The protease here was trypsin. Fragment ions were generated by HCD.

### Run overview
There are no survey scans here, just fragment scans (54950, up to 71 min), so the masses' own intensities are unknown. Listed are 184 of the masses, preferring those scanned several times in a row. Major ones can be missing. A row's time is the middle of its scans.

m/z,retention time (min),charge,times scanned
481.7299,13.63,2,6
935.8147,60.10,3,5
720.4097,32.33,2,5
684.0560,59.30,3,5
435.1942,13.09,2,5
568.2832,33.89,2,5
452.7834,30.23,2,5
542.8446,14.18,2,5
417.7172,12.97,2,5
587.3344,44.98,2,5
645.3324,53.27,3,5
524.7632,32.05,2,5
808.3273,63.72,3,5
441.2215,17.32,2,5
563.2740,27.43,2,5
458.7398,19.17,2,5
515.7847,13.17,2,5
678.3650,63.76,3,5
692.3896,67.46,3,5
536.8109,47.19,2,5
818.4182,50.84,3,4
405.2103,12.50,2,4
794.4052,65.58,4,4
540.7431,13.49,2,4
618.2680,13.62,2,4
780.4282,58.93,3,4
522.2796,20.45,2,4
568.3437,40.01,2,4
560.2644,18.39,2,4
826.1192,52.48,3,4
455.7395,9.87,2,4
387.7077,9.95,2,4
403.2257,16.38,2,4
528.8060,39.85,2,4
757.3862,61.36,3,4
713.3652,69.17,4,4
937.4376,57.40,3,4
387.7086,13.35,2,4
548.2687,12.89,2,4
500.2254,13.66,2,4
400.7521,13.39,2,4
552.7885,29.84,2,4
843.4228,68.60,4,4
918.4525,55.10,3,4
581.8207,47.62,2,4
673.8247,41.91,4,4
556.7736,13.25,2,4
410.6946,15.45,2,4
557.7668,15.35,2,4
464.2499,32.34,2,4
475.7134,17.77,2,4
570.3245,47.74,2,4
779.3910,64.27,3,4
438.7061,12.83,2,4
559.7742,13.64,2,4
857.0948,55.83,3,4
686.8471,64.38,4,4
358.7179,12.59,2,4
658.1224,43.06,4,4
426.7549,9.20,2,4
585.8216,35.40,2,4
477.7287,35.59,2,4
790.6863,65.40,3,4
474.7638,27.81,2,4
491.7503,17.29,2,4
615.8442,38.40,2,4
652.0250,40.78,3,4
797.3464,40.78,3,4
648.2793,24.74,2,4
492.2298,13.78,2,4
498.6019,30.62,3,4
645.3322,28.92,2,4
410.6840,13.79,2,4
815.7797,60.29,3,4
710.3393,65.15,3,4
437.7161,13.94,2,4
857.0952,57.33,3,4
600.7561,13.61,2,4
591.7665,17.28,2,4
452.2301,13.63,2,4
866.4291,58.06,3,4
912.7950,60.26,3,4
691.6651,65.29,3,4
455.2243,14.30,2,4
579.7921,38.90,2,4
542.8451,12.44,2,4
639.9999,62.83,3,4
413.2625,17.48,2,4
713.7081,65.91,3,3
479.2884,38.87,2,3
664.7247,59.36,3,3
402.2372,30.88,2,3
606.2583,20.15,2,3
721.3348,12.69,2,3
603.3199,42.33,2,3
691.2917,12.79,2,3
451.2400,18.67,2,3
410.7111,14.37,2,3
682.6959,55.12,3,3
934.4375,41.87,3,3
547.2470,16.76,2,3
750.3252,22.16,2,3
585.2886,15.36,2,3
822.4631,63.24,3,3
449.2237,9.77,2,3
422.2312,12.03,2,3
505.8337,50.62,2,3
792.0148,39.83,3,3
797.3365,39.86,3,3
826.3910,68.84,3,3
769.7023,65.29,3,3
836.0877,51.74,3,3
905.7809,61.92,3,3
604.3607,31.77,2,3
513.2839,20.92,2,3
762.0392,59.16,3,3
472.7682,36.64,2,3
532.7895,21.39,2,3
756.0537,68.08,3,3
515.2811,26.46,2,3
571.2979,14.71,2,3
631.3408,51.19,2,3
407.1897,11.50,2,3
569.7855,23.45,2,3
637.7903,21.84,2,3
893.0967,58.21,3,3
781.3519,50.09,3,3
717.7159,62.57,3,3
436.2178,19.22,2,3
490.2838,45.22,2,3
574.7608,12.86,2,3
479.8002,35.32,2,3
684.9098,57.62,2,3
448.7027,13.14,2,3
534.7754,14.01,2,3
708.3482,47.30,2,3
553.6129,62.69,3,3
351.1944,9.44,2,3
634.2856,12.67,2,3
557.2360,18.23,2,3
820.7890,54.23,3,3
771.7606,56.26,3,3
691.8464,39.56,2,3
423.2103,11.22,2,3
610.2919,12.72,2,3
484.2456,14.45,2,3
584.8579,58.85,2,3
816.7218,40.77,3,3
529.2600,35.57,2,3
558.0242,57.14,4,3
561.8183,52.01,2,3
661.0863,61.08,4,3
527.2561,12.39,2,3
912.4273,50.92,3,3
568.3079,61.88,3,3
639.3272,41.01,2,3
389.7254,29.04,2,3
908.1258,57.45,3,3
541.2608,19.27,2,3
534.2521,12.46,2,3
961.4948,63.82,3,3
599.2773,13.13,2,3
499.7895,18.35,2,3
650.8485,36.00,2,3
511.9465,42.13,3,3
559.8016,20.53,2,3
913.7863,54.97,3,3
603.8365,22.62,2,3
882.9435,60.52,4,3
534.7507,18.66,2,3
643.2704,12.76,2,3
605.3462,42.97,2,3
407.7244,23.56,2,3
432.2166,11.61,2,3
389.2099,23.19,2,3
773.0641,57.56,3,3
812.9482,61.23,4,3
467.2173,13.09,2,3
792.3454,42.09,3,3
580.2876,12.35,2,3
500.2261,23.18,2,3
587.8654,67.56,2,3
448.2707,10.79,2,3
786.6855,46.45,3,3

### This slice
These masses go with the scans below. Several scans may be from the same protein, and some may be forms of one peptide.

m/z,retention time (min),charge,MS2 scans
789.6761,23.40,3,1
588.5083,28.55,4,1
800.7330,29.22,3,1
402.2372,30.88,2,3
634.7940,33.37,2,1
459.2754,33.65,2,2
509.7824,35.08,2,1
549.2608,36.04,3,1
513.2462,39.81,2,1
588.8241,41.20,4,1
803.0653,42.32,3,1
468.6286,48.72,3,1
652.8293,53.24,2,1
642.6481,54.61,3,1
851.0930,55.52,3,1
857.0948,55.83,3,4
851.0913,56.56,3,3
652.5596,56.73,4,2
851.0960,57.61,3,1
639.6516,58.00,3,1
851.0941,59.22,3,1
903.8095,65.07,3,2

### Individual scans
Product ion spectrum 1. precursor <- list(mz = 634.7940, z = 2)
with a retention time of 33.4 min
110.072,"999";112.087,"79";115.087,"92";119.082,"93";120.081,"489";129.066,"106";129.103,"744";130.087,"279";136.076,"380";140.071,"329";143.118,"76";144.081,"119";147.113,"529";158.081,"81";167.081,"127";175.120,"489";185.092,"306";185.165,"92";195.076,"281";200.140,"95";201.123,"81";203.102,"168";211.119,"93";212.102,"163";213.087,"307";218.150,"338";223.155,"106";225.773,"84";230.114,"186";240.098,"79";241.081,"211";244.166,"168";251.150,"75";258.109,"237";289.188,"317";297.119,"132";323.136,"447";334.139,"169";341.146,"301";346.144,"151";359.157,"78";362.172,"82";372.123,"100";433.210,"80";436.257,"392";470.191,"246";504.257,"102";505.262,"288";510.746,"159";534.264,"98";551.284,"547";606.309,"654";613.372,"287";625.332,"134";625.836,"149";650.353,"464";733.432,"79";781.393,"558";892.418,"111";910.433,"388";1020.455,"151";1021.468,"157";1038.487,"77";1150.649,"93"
Ions assigned: 147.113 y1; 218.150 y2; 289.188 y3; 436.257 y4; 551.284 y5; 650.353 y6; 781.393 y7; 910.433 y8; 1038.487 y9; 359.157 b3; 129.103 y1-H2O; 130.087 y1-NH3; 200.140 y2-H2O; 201.123 y2-NH3; 892.418 y8-H2O; 1021.468 y9-NH3; 510.746 y9-H2O++; 213.087 b2-H2O; 341.146 b3-H2O; 470.191 b4-H2O; 203.102 a2; 212.102 TQ-H2O internal; 230.114 TQ internal; 240.098 QE-H2O internal; 258.109 QE internal; 334.139 DFA internal; 346.144 MVD internal; 362.172 VDF internal; 433.210 VDFA internal; 120.081 immonium F
Peptide candidates: {"ETQEMVDFAAK": "secure, 99%"}

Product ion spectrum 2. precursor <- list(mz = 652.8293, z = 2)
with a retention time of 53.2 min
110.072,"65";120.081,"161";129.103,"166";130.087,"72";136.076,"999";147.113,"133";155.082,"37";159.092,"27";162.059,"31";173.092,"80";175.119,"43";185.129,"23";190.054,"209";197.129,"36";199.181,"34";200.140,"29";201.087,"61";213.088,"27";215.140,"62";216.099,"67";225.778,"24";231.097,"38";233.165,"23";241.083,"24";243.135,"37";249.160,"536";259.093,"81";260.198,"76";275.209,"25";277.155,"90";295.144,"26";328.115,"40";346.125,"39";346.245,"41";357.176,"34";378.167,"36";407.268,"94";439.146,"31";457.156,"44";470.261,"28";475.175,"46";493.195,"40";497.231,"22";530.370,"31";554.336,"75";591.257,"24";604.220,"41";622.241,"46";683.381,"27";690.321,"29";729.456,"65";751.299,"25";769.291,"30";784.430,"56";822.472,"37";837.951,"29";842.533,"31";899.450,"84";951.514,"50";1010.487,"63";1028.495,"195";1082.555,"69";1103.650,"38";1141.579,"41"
Ions assigned: 147.113 y1; 260.198 y2; 407.268 y3; 554.336 y4; 683.381 y5; 784.430 y6; 899.450 y7; 1028.495 y8; 1141.579 y9; 277.155 b2; 129.103 y1-H2O; 130.087 y1-NH3; 1010.487 y8-H2O; 249.160 a2; 213.088 TE-H2O internal; 215.140 LE-CO internal; 231.097 TE internal; 243.135 LE internal; 295.144 FF internal; 328.115 EDT-H2O internal; 346.125 EDT internal; 378.167 TEF internal; 493.195 DTEF internal; 120.081 immonium F; 136.076 immonium Y
Peptide candidates: {"YLEDTEFFLK": "probable, 90%"}

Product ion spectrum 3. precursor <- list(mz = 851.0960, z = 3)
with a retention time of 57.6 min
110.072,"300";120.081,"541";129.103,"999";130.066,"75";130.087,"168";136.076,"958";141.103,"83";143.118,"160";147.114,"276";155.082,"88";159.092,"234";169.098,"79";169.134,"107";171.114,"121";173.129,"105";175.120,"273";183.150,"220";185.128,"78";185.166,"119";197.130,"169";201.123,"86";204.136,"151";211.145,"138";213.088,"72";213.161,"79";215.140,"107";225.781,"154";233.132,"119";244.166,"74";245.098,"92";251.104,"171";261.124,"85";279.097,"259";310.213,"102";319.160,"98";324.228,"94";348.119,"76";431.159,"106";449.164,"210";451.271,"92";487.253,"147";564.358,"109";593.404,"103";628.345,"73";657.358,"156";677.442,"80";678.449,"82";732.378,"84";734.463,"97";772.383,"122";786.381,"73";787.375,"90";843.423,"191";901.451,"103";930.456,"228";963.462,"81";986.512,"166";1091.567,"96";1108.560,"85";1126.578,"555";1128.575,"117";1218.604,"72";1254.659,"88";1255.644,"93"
Ions assigned: 147.114 y1; 204.136 y2; 319.160 y3; 487.253 y5; 657.358 y7; 772.383 y8; 930.456 y10; 1126.578 y12; 1254.659 y13; 901.451 y18++; 986.512 y20++; 279.097 b2; 129.103 y1-H2O; 130.087 y1-NH3; 1108.560 y12-H2O; 1128.575 y23-NH3++; 348.119 b3-H2O; 449.164 b4-H2O; 251.104 a2; 141.103 S[Dehydrated]V-CO internal; 143.118 LG-CO internal; 169.098 S[Dehydrated]V internal; 169.134 PV-CO internal; 171.114 LG internal; 197.130 PV internal; 215.140 TL internal; 120.081 immonium F; 136.076 immonium Y
Peptide candidates: {"YDSTLGIFDADVKPVGTDGIS[Dehydrated]VDGK": "favoured, 80%", "YDSTLGIFDADVKPVGTDGISVD[Dehydrated]GK": "outside chance, 10%"}
Too few site-determining ions to place the modification firmly.

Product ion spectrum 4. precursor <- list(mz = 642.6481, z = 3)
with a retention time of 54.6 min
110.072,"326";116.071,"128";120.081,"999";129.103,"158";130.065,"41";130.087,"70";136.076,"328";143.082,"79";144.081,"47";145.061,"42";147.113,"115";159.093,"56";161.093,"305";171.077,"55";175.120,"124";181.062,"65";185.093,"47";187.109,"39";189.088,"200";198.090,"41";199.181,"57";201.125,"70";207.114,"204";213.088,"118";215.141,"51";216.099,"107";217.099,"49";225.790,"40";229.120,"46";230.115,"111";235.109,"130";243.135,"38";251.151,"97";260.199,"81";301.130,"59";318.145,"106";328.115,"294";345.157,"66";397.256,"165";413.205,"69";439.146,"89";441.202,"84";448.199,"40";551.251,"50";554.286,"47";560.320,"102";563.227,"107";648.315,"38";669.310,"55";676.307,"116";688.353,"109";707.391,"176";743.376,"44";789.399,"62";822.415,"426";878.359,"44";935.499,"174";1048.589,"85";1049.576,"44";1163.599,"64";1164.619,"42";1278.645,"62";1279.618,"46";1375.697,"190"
Ions assigned: 147.113 y1; 260.199 y2; 397.256 y3; 560.320 y4; 707.391 y5; 822.415 y6; 935.499 y7; 1048.589 y8; 1163.599 y9; 1278.645 y10; 1375.697 y11; 688.353 y11++; 189.088 b2; 551.251 b5; 878.359 b8; 129.103 y1-H2O; 130.087 y1-NH3; 743.376 y12-H2O++; 171.077 b2-H2O; 318.145 b3-H2O; 161.093 a2; 185.093 PD-CO internal; 198.090 SQ-H2O internal; 201.125 DL-CO internal; 207.114 SF-CO internal; 213.088 PD internal; 216.099 SQ internal; 217.099 SF-H2O internal; 229.120 DL internal; 235.109 SF internal; 251.151 HL internal; 301.130 YH internal; 328.115 PDD internal; 441.202 PDDL internal; 448.199 FYH internal; 554.286 PDDLI internal; 563.227 DFYH internal; 669.310 PDDLID internal; 110.072 immonium H; 120.081 immonium F; 136.076 immonium Y
Peptide candidates: {"TSFSQPDDLIDFYHLK": "secure, 99%"}

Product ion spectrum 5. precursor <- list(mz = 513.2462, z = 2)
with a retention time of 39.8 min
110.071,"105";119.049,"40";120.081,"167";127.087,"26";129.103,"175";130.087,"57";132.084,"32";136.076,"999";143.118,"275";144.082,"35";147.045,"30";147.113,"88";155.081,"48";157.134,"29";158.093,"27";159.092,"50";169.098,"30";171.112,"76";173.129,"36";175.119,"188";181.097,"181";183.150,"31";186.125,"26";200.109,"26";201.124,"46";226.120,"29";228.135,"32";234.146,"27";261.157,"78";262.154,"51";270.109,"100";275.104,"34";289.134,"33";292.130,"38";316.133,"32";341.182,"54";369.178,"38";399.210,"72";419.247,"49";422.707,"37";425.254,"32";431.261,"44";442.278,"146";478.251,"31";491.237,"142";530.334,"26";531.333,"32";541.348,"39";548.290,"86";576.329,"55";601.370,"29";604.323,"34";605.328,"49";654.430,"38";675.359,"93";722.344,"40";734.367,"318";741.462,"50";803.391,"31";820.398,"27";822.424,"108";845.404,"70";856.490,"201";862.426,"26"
Ions assigned: 175.119 y1; 419.247 y3; 548.290 y4; 734.367 y5; 862.426 y6; 292.130 b2; 158.093 y1-NH3; 289.134 y2-NH3; 845.404 y6-NH3; 422.707 y6-H2O++; 275.104 b2-NH3; 136.076 immonium Y; 159.092 immonium W
Peptide candidates: {"YQWEIMR": "secure, 98%"}
Likely co-fragmented peptide: AVDSLVPIGR, charge 2, m/z 513.80; its peaks: 171.112 b2; 442.278 y4; 541.348 y5; 654.430 y6; 741.462 y7; 856.490 y8

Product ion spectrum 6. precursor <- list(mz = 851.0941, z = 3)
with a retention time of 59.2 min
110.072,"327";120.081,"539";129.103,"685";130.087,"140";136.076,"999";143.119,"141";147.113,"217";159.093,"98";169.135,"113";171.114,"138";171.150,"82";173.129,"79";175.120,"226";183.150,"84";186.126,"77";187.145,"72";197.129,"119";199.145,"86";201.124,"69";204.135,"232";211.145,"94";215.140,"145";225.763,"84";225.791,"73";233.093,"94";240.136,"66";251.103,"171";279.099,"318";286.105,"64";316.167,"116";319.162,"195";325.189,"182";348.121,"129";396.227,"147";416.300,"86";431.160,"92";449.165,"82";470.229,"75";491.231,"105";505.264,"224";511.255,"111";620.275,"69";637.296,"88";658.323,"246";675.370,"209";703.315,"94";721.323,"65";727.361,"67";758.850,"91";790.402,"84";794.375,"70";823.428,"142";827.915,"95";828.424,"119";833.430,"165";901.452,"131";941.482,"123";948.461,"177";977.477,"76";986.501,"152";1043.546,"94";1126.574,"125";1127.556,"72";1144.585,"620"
Ions assigned: 147.113 y1; 204.135 y2; 319.162 y3; 505.264 y5; 675.370 y7; 790.402 y8; 948.461 y10; 1144.585 y12; 827.915 y17++; 901.452 y18++; 986.501 y20++; 279.099 b2; 129.103 y1-H2O; 130.087 y1-NH3; 186.126 y2-H2O; 1126.574 y12-H2O; 1127.556 y12-NH3; 348.121 b3-H2O; 449.165 b4-H2O; 251.103 a2; 143.119 LG-CO internal; 169.135 PV-CO internal; 171.114 LG internal; 173.129 IS-CO internal; 187.145 TL-CO internal; 197.129 PV internal; 201.124 IS internal; 215.140 TL internal; 431.160 FD[Dehydrated]AD internal; 470.229 PVGTD internal; 120.081 immonium F; 136.076 immonium Y; 828.424 y17++ 13C
Peptide candidates: {"YDSTLGIFD[Dehydrated]ADVKPVGTDGISVDGK": "uncertain, 45%", "YDSTLGIFDAD[Dehydrated]VKPVGTDGISVDGK": "uncertain, 45%"}
Too few site-determining ions to place the modification firmly.

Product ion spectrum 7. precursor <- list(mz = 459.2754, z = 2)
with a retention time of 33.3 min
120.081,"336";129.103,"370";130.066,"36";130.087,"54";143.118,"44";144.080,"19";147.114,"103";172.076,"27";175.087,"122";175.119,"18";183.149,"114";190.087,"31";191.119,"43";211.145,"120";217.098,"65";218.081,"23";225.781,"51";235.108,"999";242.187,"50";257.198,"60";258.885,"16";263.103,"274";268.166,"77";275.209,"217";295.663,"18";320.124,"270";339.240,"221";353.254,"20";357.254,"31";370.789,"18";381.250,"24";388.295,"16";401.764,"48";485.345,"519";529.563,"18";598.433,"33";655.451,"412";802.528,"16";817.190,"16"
Ions assigned: 147.114 y1; 275.209 y2; 388.295 y3; 485.345 y4; 598.433 y5; 655.451 y6; 802.528 y7; 401.764 y7++; 263.103 b2; 320.124 b3; 129.103 y1-H2O; 130.087 y1-NH3; 257.198 y2-H2O; 235.108 a2; 183.149 LP-CO internal; 211.145 LP internal; 242.187 LK internal; 268.166 GLP internal; 339.240 PLK internal; 381.250 GLPL internal; 120.081 immonium F
Peptide candidates: {"DFGLPLKK": "secure, 99%"}

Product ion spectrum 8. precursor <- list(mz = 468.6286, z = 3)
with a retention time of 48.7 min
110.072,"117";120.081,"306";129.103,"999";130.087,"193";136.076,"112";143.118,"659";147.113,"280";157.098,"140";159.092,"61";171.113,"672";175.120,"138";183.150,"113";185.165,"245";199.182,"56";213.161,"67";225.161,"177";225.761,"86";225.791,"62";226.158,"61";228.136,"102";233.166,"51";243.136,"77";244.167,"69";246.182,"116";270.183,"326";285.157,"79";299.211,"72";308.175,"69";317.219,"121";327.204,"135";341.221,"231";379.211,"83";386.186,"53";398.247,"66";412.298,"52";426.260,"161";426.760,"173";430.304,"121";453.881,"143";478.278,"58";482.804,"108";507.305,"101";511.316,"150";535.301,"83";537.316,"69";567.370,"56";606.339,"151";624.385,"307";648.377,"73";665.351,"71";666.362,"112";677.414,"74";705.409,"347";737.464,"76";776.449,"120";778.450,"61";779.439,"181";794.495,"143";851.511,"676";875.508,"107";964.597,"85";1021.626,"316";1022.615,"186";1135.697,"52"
Ions assigned: 147.113 y1; 246.182 y2; 317.219 y3; 430.304 y4; 567.370 y5; 624.385 y6; 737.464 y7; 794.495 y8; 851.511 y9; 426.260 y9++; 964.597 y10; 482.804 y10++; 1021.626 y11; 511.316 y11++; 171.113 b2; 270.183 b3; 129.103 y1-H2O; 130.087 y1-NH3; 299.211 y3-H2O; 143.118 a2; 157.098 GV internal; 185.165 VI-CO internal; 213.161 VI internal; 228.136 GLG internal; 285.157 GLGG internal; 308.175 LGH internal; 327.204 GVIG internal; 341.221 IGLG internal; 379.211 GHLA internal; 110.072 immonium H; 426.760 y9++ 13C
Peptide candidates: {"LGVIGLGGLGHLAVK": "secure, 99%"}

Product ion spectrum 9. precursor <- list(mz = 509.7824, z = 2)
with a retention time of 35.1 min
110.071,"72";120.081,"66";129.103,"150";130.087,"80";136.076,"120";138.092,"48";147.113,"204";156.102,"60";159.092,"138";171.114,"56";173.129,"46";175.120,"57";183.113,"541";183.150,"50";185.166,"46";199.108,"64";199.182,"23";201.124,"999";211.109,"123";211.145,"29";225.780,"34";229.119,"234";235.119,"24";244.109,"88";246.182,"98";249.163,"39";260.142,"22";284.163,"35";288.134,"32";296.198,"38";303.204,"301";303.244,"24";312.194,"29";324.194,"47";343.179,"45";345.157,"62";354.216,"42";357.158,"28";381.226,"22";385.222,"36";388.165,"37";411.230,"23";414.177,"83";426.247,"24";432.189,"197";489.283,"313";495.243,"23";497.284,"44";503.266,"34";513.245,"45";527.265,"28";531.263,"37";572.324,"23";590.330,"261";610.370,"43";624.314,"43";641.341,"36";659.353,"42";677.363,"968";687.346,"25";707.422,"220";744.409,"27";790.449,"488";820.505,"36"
Ions assigned: 147.113 y1; 246.182 y2; 303.204 y3; 489.283 y4; 590.330 y5; 677.363 y6; 790.449 y7; 229.119 b2; 129.103 y1-H2O; 130.087 y1-NH3; 572.324 y5-H2O; 659.353 y6-H2O; 211.109 b2-H2O; 324.194 b3-H2O; 201.124 a2; 244.109 WG internal; 260.142 TW-CO internal; 288.134 TW internal; 343.179 WGV internal; 345.157 TWG internal; 432.189 STWG internal; 159.092 immonium W
Peptide candidates: {"EVISTWGVK": "secure, 99%"}

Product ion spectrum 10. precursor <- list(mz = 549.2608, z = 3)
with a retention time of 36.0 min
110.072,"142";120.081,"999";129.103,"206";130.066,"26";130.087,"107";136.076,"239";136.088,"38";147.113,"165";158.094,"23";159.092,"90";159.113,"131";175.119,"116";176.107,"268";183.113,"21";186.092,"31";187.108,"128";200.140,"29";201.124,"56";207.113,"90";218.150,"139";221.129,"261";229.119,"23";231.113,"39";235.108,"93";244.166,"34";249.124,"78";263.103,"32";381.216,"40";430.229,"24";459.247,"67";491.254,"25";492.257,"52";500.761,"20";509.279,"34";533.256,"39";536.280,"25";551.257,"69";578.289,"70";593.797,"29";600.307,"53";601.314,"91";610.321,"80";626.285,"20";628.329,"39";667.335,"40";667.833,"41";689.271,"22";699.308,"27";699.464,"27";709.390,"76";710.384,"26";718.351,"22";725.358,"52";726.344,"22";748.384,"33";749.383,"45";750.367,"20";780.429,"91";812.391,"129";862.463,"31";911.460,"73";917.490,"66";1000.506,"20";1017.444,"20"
Ions assigned: 147.113 y1; 218.150 y2; 381.216 y3; 509.279 y5; 610.321 y6; 709.390 y7; 780.429 y8; 917.490 y9; 459.247 y9++; 249.124 b2; 129.103 y1-H2O; 130.087 y1-NH3; 200.140 y2-H2O; 201.124 y2-NH3; 231.113 b2-H2O; 221.129 a2; 207.113 AY-CO internal; 235.108 AY internal; 263.103 FD internal; 110.072 immonium H; 120.081 immonium F; 136.076 immonium Y
Peptide candidates: {"FTFDAM[Oxidation]HAVTGAYAK": "secure, 99%"}

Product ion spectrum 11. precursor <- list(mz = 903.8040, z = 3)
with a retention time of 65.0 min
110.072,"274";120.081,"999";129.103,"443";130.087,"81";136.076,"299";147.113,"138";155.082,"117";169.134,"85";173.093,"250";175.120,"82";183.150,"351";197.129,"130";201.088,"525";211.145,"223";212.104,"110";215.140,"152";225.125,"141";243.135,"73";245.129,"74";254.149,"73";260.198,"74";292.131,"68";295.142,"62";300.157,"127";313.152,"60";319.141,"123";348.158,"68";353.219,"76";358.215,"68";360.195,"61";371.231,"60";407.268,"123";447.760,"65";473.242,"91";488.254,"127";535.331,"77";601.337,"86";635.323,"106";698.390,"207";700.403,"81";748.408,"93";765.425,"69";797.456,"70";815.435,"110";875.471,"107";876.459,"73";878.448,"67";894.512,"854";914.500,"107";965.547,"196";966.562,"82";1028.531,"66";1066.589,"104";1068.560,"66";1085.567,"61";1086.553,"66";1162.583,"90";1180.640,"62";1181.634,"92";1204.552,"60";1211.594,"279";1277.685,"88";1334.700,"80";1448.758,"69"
Ions assigned: 147.113 y1; 260.198 y2; 407.268 y3; 535.331 y4; 698.390 y5; 797.456 y6; 894.512 y7; 447.760 y7++; 965.547 y8; 1066.589 y9; 1180.640 y10; 1277.685 y11; 1448.758 y13; 1181.634 y21++; 201.088 b2; 348.158 b3; 1162.583 b10; 129.103 y1-H2O; 130.087 y1-NH3; 173.093 a2; 155.082 GP internal; 169.134 PV-CO internal; 183.150 PI-CO internal; 197.129 PV internal; 211.145 PI internal; 212.104 PN internal; 245.129 FP internal; 292.131 YQ internal; 295.142 PNT-H2O internal; 313.152 PNT internal; 358.215 FPI internal; 360.195 PVY internal; 473.242 PIFD internal; 488.254 PVYQ internal; 601.337 PIFDK internal; 635.323 PVYQF internal; 700.403 PIFDKV internal; 748.408 PVYQFL internal; 120.081 immonium F; 136.076 immonium Y
Peptide candidates: {"AEFPIFDKVDVNGPNTAPVYQFLK": "secure, 99%"}

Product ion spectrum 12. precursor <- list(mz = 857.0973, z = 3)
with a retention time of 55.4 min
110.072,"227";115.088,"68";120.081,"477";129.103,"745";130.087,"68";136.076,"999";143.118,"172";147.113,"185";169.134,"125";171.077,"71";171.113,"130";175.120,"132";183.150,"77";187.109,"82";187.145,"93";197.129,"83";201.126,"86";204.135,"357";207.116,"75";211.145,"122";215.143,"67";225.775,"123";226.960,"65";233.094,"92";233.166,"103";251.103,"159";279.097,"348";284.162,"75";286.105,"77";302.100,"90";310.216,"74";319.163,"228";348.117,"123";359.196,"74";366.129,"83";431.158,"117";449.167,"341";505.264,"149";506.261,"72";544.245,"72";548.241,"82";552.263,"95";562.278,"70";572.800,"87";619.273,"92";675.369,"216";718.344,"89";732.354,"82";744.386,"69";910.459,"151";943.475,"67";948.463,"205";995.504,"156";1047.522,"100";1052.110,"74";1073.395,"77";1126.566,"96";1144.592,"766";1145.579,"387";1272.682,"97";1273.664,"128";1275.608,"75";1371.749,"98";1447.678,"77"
Ions assigned: 147.113 y1; 204.135 y2; 319.163 y3; 505.264 y5; 675.369 y7; 948.463 y10; 1047.522 y11; 1144.592 y12; 572.800 y12++; 1272.682 y13; 1371.749 y14; 910.459 y18++; 995.504 y20++; 279.097 b2; 366.129 b3; 129.103 y1-H2O; 130.087 y1-NH3; 187.109 y2-NH3; 1126.566 y12-H2O; 348.117 b3-H2O; 449.167 b4-H2O; 619.273 b6-H2O; 732.354 b7-H2O; 251.103 a2; 143.118 LG-CO internal; 169.134 PV-CO internal; 171.113 LG internal; 197.129 PV internal; 302.100 DAD internal; 359.196 STLG internal; 120.081 immonium F; 136.076 immonium Y
Peptide candidates: {"YDSTLGIFDADVKPVGTDGISVDGK": "secure, 99%"}

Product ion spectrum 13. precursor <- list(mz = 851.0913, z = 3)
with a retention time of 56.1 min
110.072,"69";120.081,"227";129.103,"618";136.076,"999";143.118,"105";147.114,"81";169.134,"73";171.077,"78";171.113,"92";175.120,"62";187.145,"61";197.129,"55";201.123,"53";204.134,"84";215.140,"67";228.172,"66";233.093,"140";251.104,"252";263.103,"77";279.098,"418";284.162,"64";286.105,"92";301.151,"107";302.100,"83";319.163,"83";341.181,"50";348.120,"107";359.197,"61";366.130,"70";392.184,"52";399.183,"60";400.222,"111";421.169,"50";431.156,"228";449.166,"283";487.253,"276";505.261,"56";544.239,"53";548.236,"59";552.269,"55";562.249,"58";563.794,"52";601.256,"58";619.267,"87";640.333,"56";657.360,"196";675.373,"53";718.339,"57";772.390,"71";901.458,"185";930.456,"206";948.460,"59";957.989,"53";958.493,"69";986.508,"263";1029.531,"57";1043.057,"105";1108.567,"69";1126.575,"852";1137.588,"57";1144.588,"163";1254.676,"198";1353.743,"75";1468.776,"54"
Ions assigned: -
Peptide candidates: no reliable match

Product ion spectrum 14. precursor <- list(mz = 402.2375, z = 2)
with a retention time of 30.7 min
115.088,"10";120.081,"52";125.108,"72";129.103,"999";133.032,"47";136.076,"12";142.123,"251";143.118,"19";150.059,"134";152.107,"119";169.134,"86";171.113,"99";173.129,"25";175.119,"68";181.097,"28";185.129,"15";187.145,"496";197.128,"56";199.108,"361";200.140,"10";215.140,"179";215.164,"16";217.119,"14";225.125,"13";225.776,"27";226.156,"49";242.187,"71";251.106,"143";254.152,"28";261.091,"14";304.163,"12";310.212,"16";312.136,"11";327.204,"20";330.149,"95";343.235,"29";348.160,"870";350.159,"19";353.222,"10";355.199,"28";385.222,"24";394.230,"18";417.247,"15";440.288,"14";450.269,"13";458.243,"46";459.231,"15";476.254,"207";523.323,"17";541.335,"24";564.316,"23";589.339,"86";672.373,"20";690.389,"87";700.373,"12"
Ions assigned: 150.059 y1; 251.106 y2; 348.160 y3; 476.254 y4; 589.339 y5; 690.389 y6; 215.140 b2; 330.149 y3-H2O; 458.243 y4-H2O; 459.231 y4-NH3; 672.373 y6-H2O; 197.128 b2-H2O; 310.212 b3-H2O; 187.145 a2; 171.113 PT-CO internal; 181.097 PT-H2O internal; 199.108 PT internal; 226.156 KP internal; 242.187 LK internal; 327.204 KPT internal; 343.235 TLK internal; 440.288 TLKP internal
Peptide candidates: {"LTLKPTM": "secure, 99%"}

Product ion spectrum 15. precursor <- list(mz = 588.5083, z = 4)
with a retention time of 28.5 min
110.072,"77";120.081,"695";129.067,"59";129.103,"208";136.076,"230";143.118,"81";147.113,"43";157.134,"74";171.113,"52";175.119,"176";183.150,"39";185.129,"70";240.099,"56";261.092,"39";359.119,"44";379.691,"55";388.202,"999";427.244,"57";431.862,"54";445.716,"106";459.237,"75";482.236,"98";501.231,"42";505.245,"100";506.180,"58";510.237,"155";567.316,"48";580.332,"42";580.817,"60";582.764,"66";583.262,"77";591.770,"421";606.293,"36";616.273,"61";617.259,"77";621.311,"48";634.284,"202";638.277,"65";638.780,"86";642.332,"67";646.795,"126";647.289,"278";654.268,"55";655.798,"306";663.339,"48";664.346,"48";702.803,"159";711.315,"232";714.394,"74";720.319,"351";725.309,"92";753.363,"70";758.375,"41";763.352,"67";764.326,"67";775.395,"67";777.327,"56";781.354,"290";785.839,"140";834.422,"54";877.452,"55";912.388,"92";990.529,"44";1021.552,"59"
Ions assigned: 175.119 y1; 482.236 y4; 775.395 y6; 388.202 y6++; 445.716 y7++; 510.237 y8++; 591.770 y9++; 655.798 y10++; 720.319 y11++; 785.839 y12++; 505.245 b4; 634.284 b5; 781.354 b6; 912.388 b7; 621.311 y5-NH3; 758.375 y6-NH3; 379.691 y6-NH3++; 501.231 y8-H2O++; 582.764 y9-H2O++; 646.795 y10-H2O++; 647.289 y10-NH3++; 711.315 y11-H2O++; 777.327 y12-NH3++; 617.259 b5-NH3; 764.326 b6-NH3; 606.293 a5; 753.363 a6; 261.092 ME internal; 359.119 NDE internal; 110.072 immonium H; 120.081 immonium F; 136.076 immonium Y; 583.262 y9-H2O++ 13C
Peptide candidates: {"KFNDEFMEQYEDHRGYSR": "secure, 99%"}

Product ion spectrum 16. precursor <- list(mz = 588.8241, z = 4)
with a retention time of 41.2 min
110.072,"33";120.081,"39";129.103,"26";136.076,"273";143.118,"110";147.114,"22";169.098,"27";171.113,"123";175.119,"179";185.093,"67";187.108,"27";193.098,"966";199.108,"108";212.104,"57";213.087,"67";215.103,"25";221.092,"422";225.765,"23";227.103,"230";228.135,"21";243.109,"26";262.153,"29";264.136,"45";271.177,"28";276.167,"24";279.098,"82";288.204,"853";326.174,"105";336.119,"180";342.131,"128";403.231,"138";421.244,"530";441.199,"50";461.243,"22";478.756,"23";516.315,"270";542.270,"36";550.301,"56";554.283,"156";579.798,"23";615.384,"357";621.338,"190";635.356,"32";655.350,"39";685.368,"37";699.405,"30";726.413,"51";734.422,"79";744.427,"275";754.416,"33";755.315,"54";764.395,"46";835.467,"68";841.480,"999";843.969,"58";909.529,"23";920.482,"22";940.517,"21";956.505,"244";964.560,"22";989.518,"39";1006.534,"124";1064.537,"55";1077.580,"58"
Ions assigned: 175.119 y1; 276.167 y2; 542.270 y4; 655.350 y5; 754.416 y6; 940.517 y8; 215.103 b2; 764.395 b7; 187.108 a2; 110.072 immonium H
Peptide candidates: {"VDPNQIPRPIPNASVVLHETR": "probable, 90%"}

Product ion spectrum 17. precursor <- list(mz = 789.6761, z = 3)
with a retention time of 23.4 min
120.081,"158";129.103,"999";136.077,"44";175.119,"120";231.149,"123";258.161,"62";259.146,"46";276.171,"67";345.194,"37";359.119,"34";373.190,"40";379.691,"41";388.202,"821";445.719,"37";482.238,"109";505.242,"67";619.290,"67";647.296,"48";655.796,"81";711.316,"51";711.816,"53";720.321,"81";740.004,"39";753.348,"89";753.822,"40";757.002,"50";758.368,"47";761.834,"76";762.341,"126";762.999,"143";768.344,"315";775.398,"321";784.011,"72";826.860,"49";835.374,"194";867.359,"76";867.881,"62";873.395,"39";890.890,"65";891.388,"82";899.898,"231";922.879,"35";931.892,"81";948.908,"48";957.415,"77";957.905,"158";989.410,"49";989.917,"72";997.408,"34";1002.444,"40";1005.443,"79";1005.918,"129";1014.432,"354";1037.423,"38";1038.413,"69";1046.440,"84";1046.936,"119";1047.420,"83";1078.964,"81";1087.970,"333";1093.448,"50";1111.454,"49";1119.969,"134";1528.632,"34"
Compared with scan 15, this peptide measures about 16.00 Da heavier. Recurring here: that scan's b4, y1, y4, y6, y6++, y7++, y10++ and y11++.
Ions assigned: 175.119 y1; 482.238 y4; 775.398 y6; 388.202 y6++; 445.719 y7++; 655.796 y10++; 720.321 y11++; 931.892 y14++; 989.410 y15++; 1046.440 y16++; 1119.969 y17++; 276.171 b2; 505.242 b4; 758.368 y6-NH3; 379.691 y6-NH3++; 873.395 y7-NH3; 1002.444 y8-NH3; 711.316 y11-H2O++; 711.816 y11-NH3++; 899.898 y14-CH4SO++; 922.879 y14-H2O++; 957.415 y15-CH4SO++; 1014.432 y16-CH4SO++; 1037.423 y16-H2O++; 1087.970 y17-CH4SO++; 1111.454 y17-NH3++; 258.161 b2-H2O; 259.146 b2-NH3; 373.190 b3-NH3; 1528.632 b12-CH4SO; 768.344 prec-CH4SO+++; 784.011 prec-NH3+++; 359.119 NDE internal; 120.081 immonium F; 136.077 immonium Y; 989.917 y15++ 13C; 1046.936 y16++ 13C
Peptide candidates: {"KFNDEFM[Oxidation]EQYEDHRGYSR": "secure, 99%"}

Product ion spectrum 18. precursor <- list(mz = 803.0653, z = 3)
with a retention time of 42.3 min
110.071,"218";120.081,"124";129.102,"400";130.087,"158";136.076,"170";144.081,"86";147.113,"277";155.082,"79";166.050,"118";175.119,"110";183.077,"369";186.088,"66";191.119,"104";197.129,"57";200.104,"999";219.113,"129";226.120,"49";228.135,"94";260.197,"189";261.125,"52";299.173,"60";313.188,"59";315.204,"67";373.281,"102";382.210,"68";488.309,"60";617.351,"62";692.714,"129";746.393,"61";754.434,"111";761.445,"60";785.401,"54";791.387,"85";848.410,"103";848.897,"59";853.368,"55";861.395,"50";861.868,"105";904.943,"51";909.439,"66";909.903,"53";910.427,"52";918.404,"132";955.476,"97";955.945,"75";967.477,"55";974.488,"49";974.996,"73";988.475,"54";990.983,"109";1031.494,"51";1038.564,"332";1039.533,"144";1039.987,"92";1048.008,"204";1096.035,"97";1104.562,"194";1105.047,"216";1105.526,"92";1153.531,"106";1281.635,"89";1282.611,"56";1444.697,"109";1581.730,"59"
Ions assigned: 147.113 y1; 260.197 y2; 373.281 y3; 488.309 y4; 617.351 y5; 746.393 y6; 1153.531 y9; 1281.635 y10; 1444.697 y11; 1581.730 y12; 791.387 y12++; 848.410 y13++; 904.943 y14++; 955.476 y15++; 990.983 y16++; 1048.008 y17++; 1104.562 y18++; 200.104 b2; 313.188 b3; 129.102 y1-H2O; 130.087 y1-NH3; 1096.035 y18-NH3++; 183.077 b2-NH3; 186.088 NA internal; 228.135 IN internal; 299.173 INA internal; 110.071 immonium H; 136.076 immonium Y
Peptide candidates: {"AQINATLNHYKDEYEEDILK": "secure, 99%"}

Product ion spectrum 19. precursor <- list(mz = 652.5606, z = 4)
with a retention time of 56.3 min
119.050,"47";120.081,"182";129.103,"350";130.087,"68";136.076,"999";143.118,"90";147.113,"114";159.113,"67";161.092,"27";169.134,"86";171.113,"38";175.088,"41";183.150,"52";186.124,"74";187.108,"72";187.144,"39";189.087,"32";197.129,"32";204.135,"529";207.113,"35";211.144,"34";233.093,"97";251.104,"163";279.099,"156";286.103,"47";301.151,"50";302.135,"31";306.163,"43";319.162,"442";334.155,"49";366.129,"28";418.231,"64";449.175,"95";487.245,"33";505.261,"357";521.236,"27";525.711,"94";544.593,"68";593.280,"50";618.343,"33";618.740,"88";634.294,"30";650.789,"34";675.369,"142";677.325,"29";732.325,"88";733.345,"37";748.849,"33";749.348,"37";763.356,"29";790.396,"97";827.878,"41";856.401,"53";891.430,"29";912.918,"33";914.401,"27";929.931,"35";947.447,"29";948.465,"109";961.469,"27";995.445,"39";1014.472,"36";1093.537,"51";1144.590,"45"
Compared with scan 12, the neutral mass is about 37.94 Da heavier. Recurring here: that scan's b3, y1, y2, y3, y5, y7, y10 and y12.
Ions assigned: 147.113 y1; 204.135 y2; 319.162 y3; 418.231 y4; 505.261 y5; 618.343 y6; 675.369 y7; 790.396 y8; 891.430 y9; 948.465 y10; 1144.590 y12; 279.099 b2; 366.129 b3; 732.325 b13++; 995.445 b19++; 129.103 y1-H2O; 130.087 y1-NH3; 186.124 y2-H2O; 187.108 y2-NH3; 301.151 y3-H2O; 302.135 y3-NH3; 487.245 y5-H2O; 449.175 b4-H2O; 251.104 a2; 143.118 LG-CO internal; 161.092 ST-CO internal; 169.134 PV-CO internal; 171.113 LG internal; 189.087 ST internal; 197.129 PV internal; 120.081 immonium F; 136.076 immonium Y
Peptide candidates: {"YDSTLGIFDADVKPVGTDGISVDGK with a potassium ion in place of a proton (+37.956 Da); the site is not settled": "probable, 90%"}

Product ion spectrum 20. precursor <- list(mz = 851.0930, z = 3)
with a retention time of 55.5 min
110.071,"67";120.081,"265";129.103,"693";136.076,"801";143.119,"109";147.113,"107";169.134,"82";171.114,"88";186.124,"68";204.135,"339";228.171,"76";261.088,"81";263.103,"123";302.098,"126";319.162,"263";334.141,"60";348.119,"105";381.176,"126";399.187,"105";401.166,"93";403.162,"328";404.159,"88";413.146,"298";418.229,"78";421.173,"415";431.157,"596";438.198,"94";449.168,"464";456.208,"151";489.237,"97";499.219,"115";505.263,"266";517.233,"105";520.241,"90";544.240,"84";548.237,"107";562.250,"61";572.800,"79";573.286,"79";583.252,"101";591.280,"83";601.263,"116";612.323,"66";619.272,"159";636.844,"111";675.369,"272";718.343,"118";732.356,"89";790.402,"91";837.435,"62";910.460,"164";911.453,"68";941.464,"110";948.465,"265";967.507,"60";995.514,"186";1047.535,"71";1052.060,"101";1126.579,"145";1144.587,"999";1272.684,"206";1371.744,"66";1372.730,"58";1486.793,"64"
Relative to scan 12, the neutral mass is about 18.01 Da lighter. Recurring here: scan 12's y10, y11, y12, y12++, y13, y14, y18++ and y20++. Moved by the same mass: that scan's b2 to 261.088, b3 to 348.119.
Ions assigned: 147.113 y1; 204.135 y2; 319.162 y3; 418.229 y4; 505.263 y5; 675.369 y7; 790.402 y8; 948.465 y10; 1047.535 y11; 1144.587 y12; 572.800 y12++; 1272.684 y13; 636.844 y13++; 1371.744 y14; 910.460 y18++; 995.514 y20++; 1052.060 y21++; 261.088 b2; 348.119 b3; 449.168 b4; 562.250 b5; 619.272 b6; 732.356 b7; 129.103 y1-H2O; 186.124 y2-H2O; 1126.579 y12-H2O; 431.157 b4-H2O; 544.240 b5-H2O; 601.263 b6-H2O; 421.173 a4; 591.280 a6; 143.119 LG-CO internal; 171.114 LG internal; 228.171 VK internal; 263.103 FD internal; 302.098 DAD internal; 334.141 FDA internal; 399.187 D[Dehydrated]STL internal; 401.166 DADV internal; 120.081 immonium F; 136.076 immonium Y
Peptide candidates: {"YD[Dehydrated]STLGIFDADVKPVGTDGISVDGK": "favoured, 75%", "YDS[Dehydrated]TLGIFDADVKPVGTDGISVDGK": "outside chance, 5%", "YDST[Dehydrated]LGIFDADVKPVGTDGISVDGK": "outside chance, 5%"}
Too few site-determining ions to place the modification firmly.

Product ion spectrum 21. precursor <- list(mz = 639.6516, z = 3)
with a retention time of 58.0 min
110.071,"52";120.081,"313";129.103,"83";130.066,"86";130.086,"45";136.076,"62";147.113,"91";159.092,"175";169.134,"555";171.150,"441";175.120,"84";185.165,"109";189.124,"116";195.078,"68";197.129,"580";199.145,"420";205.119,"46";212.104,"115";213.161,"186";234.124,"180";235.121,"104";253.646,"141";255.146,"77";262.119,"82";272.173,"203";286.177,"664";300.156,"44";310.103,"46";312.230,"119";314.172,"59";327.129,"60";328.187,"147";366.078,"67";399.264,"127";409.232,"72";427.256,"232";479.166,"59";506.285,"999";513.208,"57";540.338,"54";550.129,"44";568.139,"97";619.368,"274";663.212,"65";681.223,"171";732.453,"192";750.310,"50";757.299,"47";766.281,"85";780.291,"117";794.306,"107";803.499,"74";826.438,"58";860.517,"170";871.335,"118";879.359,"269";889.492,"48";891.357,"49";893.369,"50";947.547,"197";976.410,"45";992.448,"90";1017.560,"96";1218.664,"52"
Ions assigned: 175.120 y1; 272.173 y2; 409.232 y3; 205.119 y3++; 506.285 y4; 253.646 y4++; 619.368 y5; 732.453 y6; 803.499 y7; 860.517 y8; 947.547 y9; 1218.664 y12; 212.104 b2; 327.129 b3; 513.208 b4; 871.335 b7; 255.146 y2-NH3; 195.078 b2-NH3; 310.103 b3-NH3; 757.299 PDWWGD internal; 110.071 immonium H; 159.092 immonium W
Peptide candidates: {"NPDWWGDVSGALLPHPR": "secure, 99%"}

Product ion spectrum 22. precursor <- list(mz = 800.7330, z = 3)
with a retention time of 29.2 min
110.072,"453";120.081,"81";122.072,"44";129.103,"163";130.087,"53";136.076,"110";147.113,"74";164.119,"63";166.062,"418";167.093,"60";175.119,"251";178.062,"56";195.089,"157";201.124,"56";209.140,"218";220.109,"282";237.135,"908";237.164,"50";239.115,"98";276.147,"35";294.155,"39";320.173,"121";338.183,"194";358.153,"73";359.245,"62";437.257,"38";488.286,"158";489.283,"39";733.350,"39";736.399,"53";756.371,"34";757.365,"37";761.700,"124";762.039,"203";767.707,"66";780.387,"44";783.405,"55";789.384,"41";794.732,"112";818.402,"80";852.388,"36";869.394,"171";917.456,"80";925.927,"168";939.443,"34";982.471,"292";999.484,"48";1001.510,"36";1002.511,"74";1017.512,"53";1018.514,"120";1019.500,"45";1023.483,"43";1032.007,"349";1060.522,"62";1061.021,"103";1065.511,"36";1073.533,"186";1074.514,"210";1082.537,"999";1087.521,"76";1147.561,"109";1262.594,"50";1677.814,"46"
Ions assigned: 175.119 y1; 359.245 y3; 488.286 y4; 818.402 y7; 917.456 y8; 1018.514 y9; 1147.561 y10; 869.394 y15++; 925.927 y16++; 982.471 y17++; 1032.007 y18++; 1082.537 y19++; 767.707 y20+++; 237.135 b2; 338.183 b3; 437.257 b4; 1023.483 y18-NH3++; 1073.533 y19-H2O++; 320.173 b3-H2O; 733.350 b13-H2O++; 209.140 a2; 794.732 prec-H2O+++; 201.124 TV internal; 239.115 HT internal; 110.072 immonium H
Peptide candidates: {"VHTVLISTQHDETVTNDEIAR plus a sodium ion in place of a proton (+21.982 Da), site not determined": "probable, 90%"}

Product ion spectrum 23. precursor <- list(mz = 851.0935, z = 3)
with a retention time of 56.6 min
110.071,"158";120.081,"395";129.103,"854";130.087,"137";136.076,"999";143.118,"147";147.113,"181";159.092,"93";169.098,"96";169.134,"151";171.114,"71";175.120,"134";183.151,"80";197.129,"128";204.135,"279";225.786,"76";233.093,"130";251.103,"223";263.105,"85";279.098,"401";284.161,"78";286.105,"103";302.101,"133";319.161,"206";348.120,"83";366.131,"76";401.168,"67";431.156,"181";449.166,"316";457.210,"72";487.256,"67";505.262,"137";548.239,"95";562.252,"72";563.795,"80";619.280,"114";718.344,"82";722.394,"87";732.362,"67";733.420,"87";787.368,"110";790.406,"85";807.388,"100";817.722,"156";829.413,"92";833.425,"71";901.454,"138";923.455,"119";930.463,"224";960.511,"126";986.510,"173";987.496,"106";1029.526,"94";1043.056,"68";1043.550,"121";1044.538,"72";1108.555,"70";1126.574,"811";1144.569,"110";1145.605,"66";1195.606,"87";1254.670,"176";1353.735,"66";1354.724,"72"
Compared with scan 12, this peptide measures about 18.01 Da lighter. Shared peaks include that scan's b2, b3, y1, y2, y3 and y5. Moved by the same mass, divided by the ion's charge: scan 12's y10 to 930.463, y11 to 1029.526, y12 to 1126.574, y12++ to 563.795, y13 to 1254.670.
Ions assigned: 147.113 y1; 204.135 y2; 319.161 y3; 505.262 y5; 790.406 y8; 930.463 y10; 1029.526 y11; 1126.574 y12; 563.795 y12++; 1254.670 y13; 1353.735 y14; 901.454 y18++; 986.510 y20++; 1043.056 y21++; 279.098 b2; 366.131 b3; 129.103 y1-H2O; 130.087 y1-NH3; 487.256 y5-H2O; 457.210 y10-NH3++; 1108.555 y12-H2O; 348.120 b3-H2O; 449.166 b4-H2O; 562.252 b5-H2O; 619.280 b6-H2O; 732.362 b7-H2O; 251.103 a2; 143.118 LG-CO internal; 169.134 PV-CO internal; 171.114 LG internal; 197.129 PV internal; 263.105 FD internal; 302.101 DAD internal; 401.168 DADV internal; 120.081 immonium F; 136.076 immonium Y; 1043.550 y21++ 13C
Peptide candidates: {"YDSTLGIFDADVKPVGT[Dehydrated]DGISVDGK": "favoured, 75%", "YDSTLGIFDADVKPVGTD[Dehydrated]GISVDGK": "outside chance, 10%"}
Too few site-determining ions to place the modification firmly.

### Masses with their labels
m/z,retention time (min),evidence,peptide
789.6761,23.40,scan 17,KFNDEFM[Oxidation]EQYEDHRGYSR
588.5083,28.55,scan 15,KFNDEFMEQYEDHRGYSR
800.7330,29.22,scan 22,VHTVLISTQHDETVTNDEIAR with a sodium ion in place of a proton (+21.982 Da); the site is not settled
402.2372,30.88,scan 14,LTLKPTM
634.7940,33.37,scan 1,ETQEMVDFAAK
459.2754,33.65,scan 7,DFGLPLKK
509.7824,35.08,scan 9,EVISTWGVK
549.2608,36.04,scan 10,FTFDAM[Oxidation]HAVTGAYAK
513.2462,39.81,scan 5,YQWEIMR
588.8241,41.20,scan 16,VDPNQIPRPIPNASVVLHETR
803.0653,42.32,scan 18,AQINATLNHYKDEYEEDILK
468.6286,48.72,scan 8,LGVIGLGGLGHLAVK
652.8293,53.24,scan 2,YLEDTEFFLK
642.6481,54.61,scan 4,TSFSQPDDLIDFYHLK
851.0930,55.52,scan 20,YD[Dehydrated]STLGIFDADVKPVGTDGISVDGK (site uncertain)
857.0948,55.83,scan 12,YDSTLGIFDADVKPVGTDGISVDGK
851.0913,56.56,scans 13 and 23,YDSTLGIFDADVKPVGT[Dehydrated]DGISVDGK (site uncertain)
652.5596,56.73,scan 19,"YDSTLGIFDADVKPVGTDGISVDGK, carrying a potassium ion in place of a proton (+37.956 Da) at an undetermined site"
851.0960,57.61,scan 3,YDSTLGIFDADVKPVGTDGIS[Dehydrated]VDGK (site uncertain)
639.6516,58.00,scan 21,NPDWWGDVSGALLPHPR
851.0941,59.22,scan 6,YDSTLGIFD[Dehydrated]ADVKPVGTDGISVDGK (site uncertain)
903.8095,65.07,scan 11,AEFPIFDKVDVNGPNTAPVYQFLK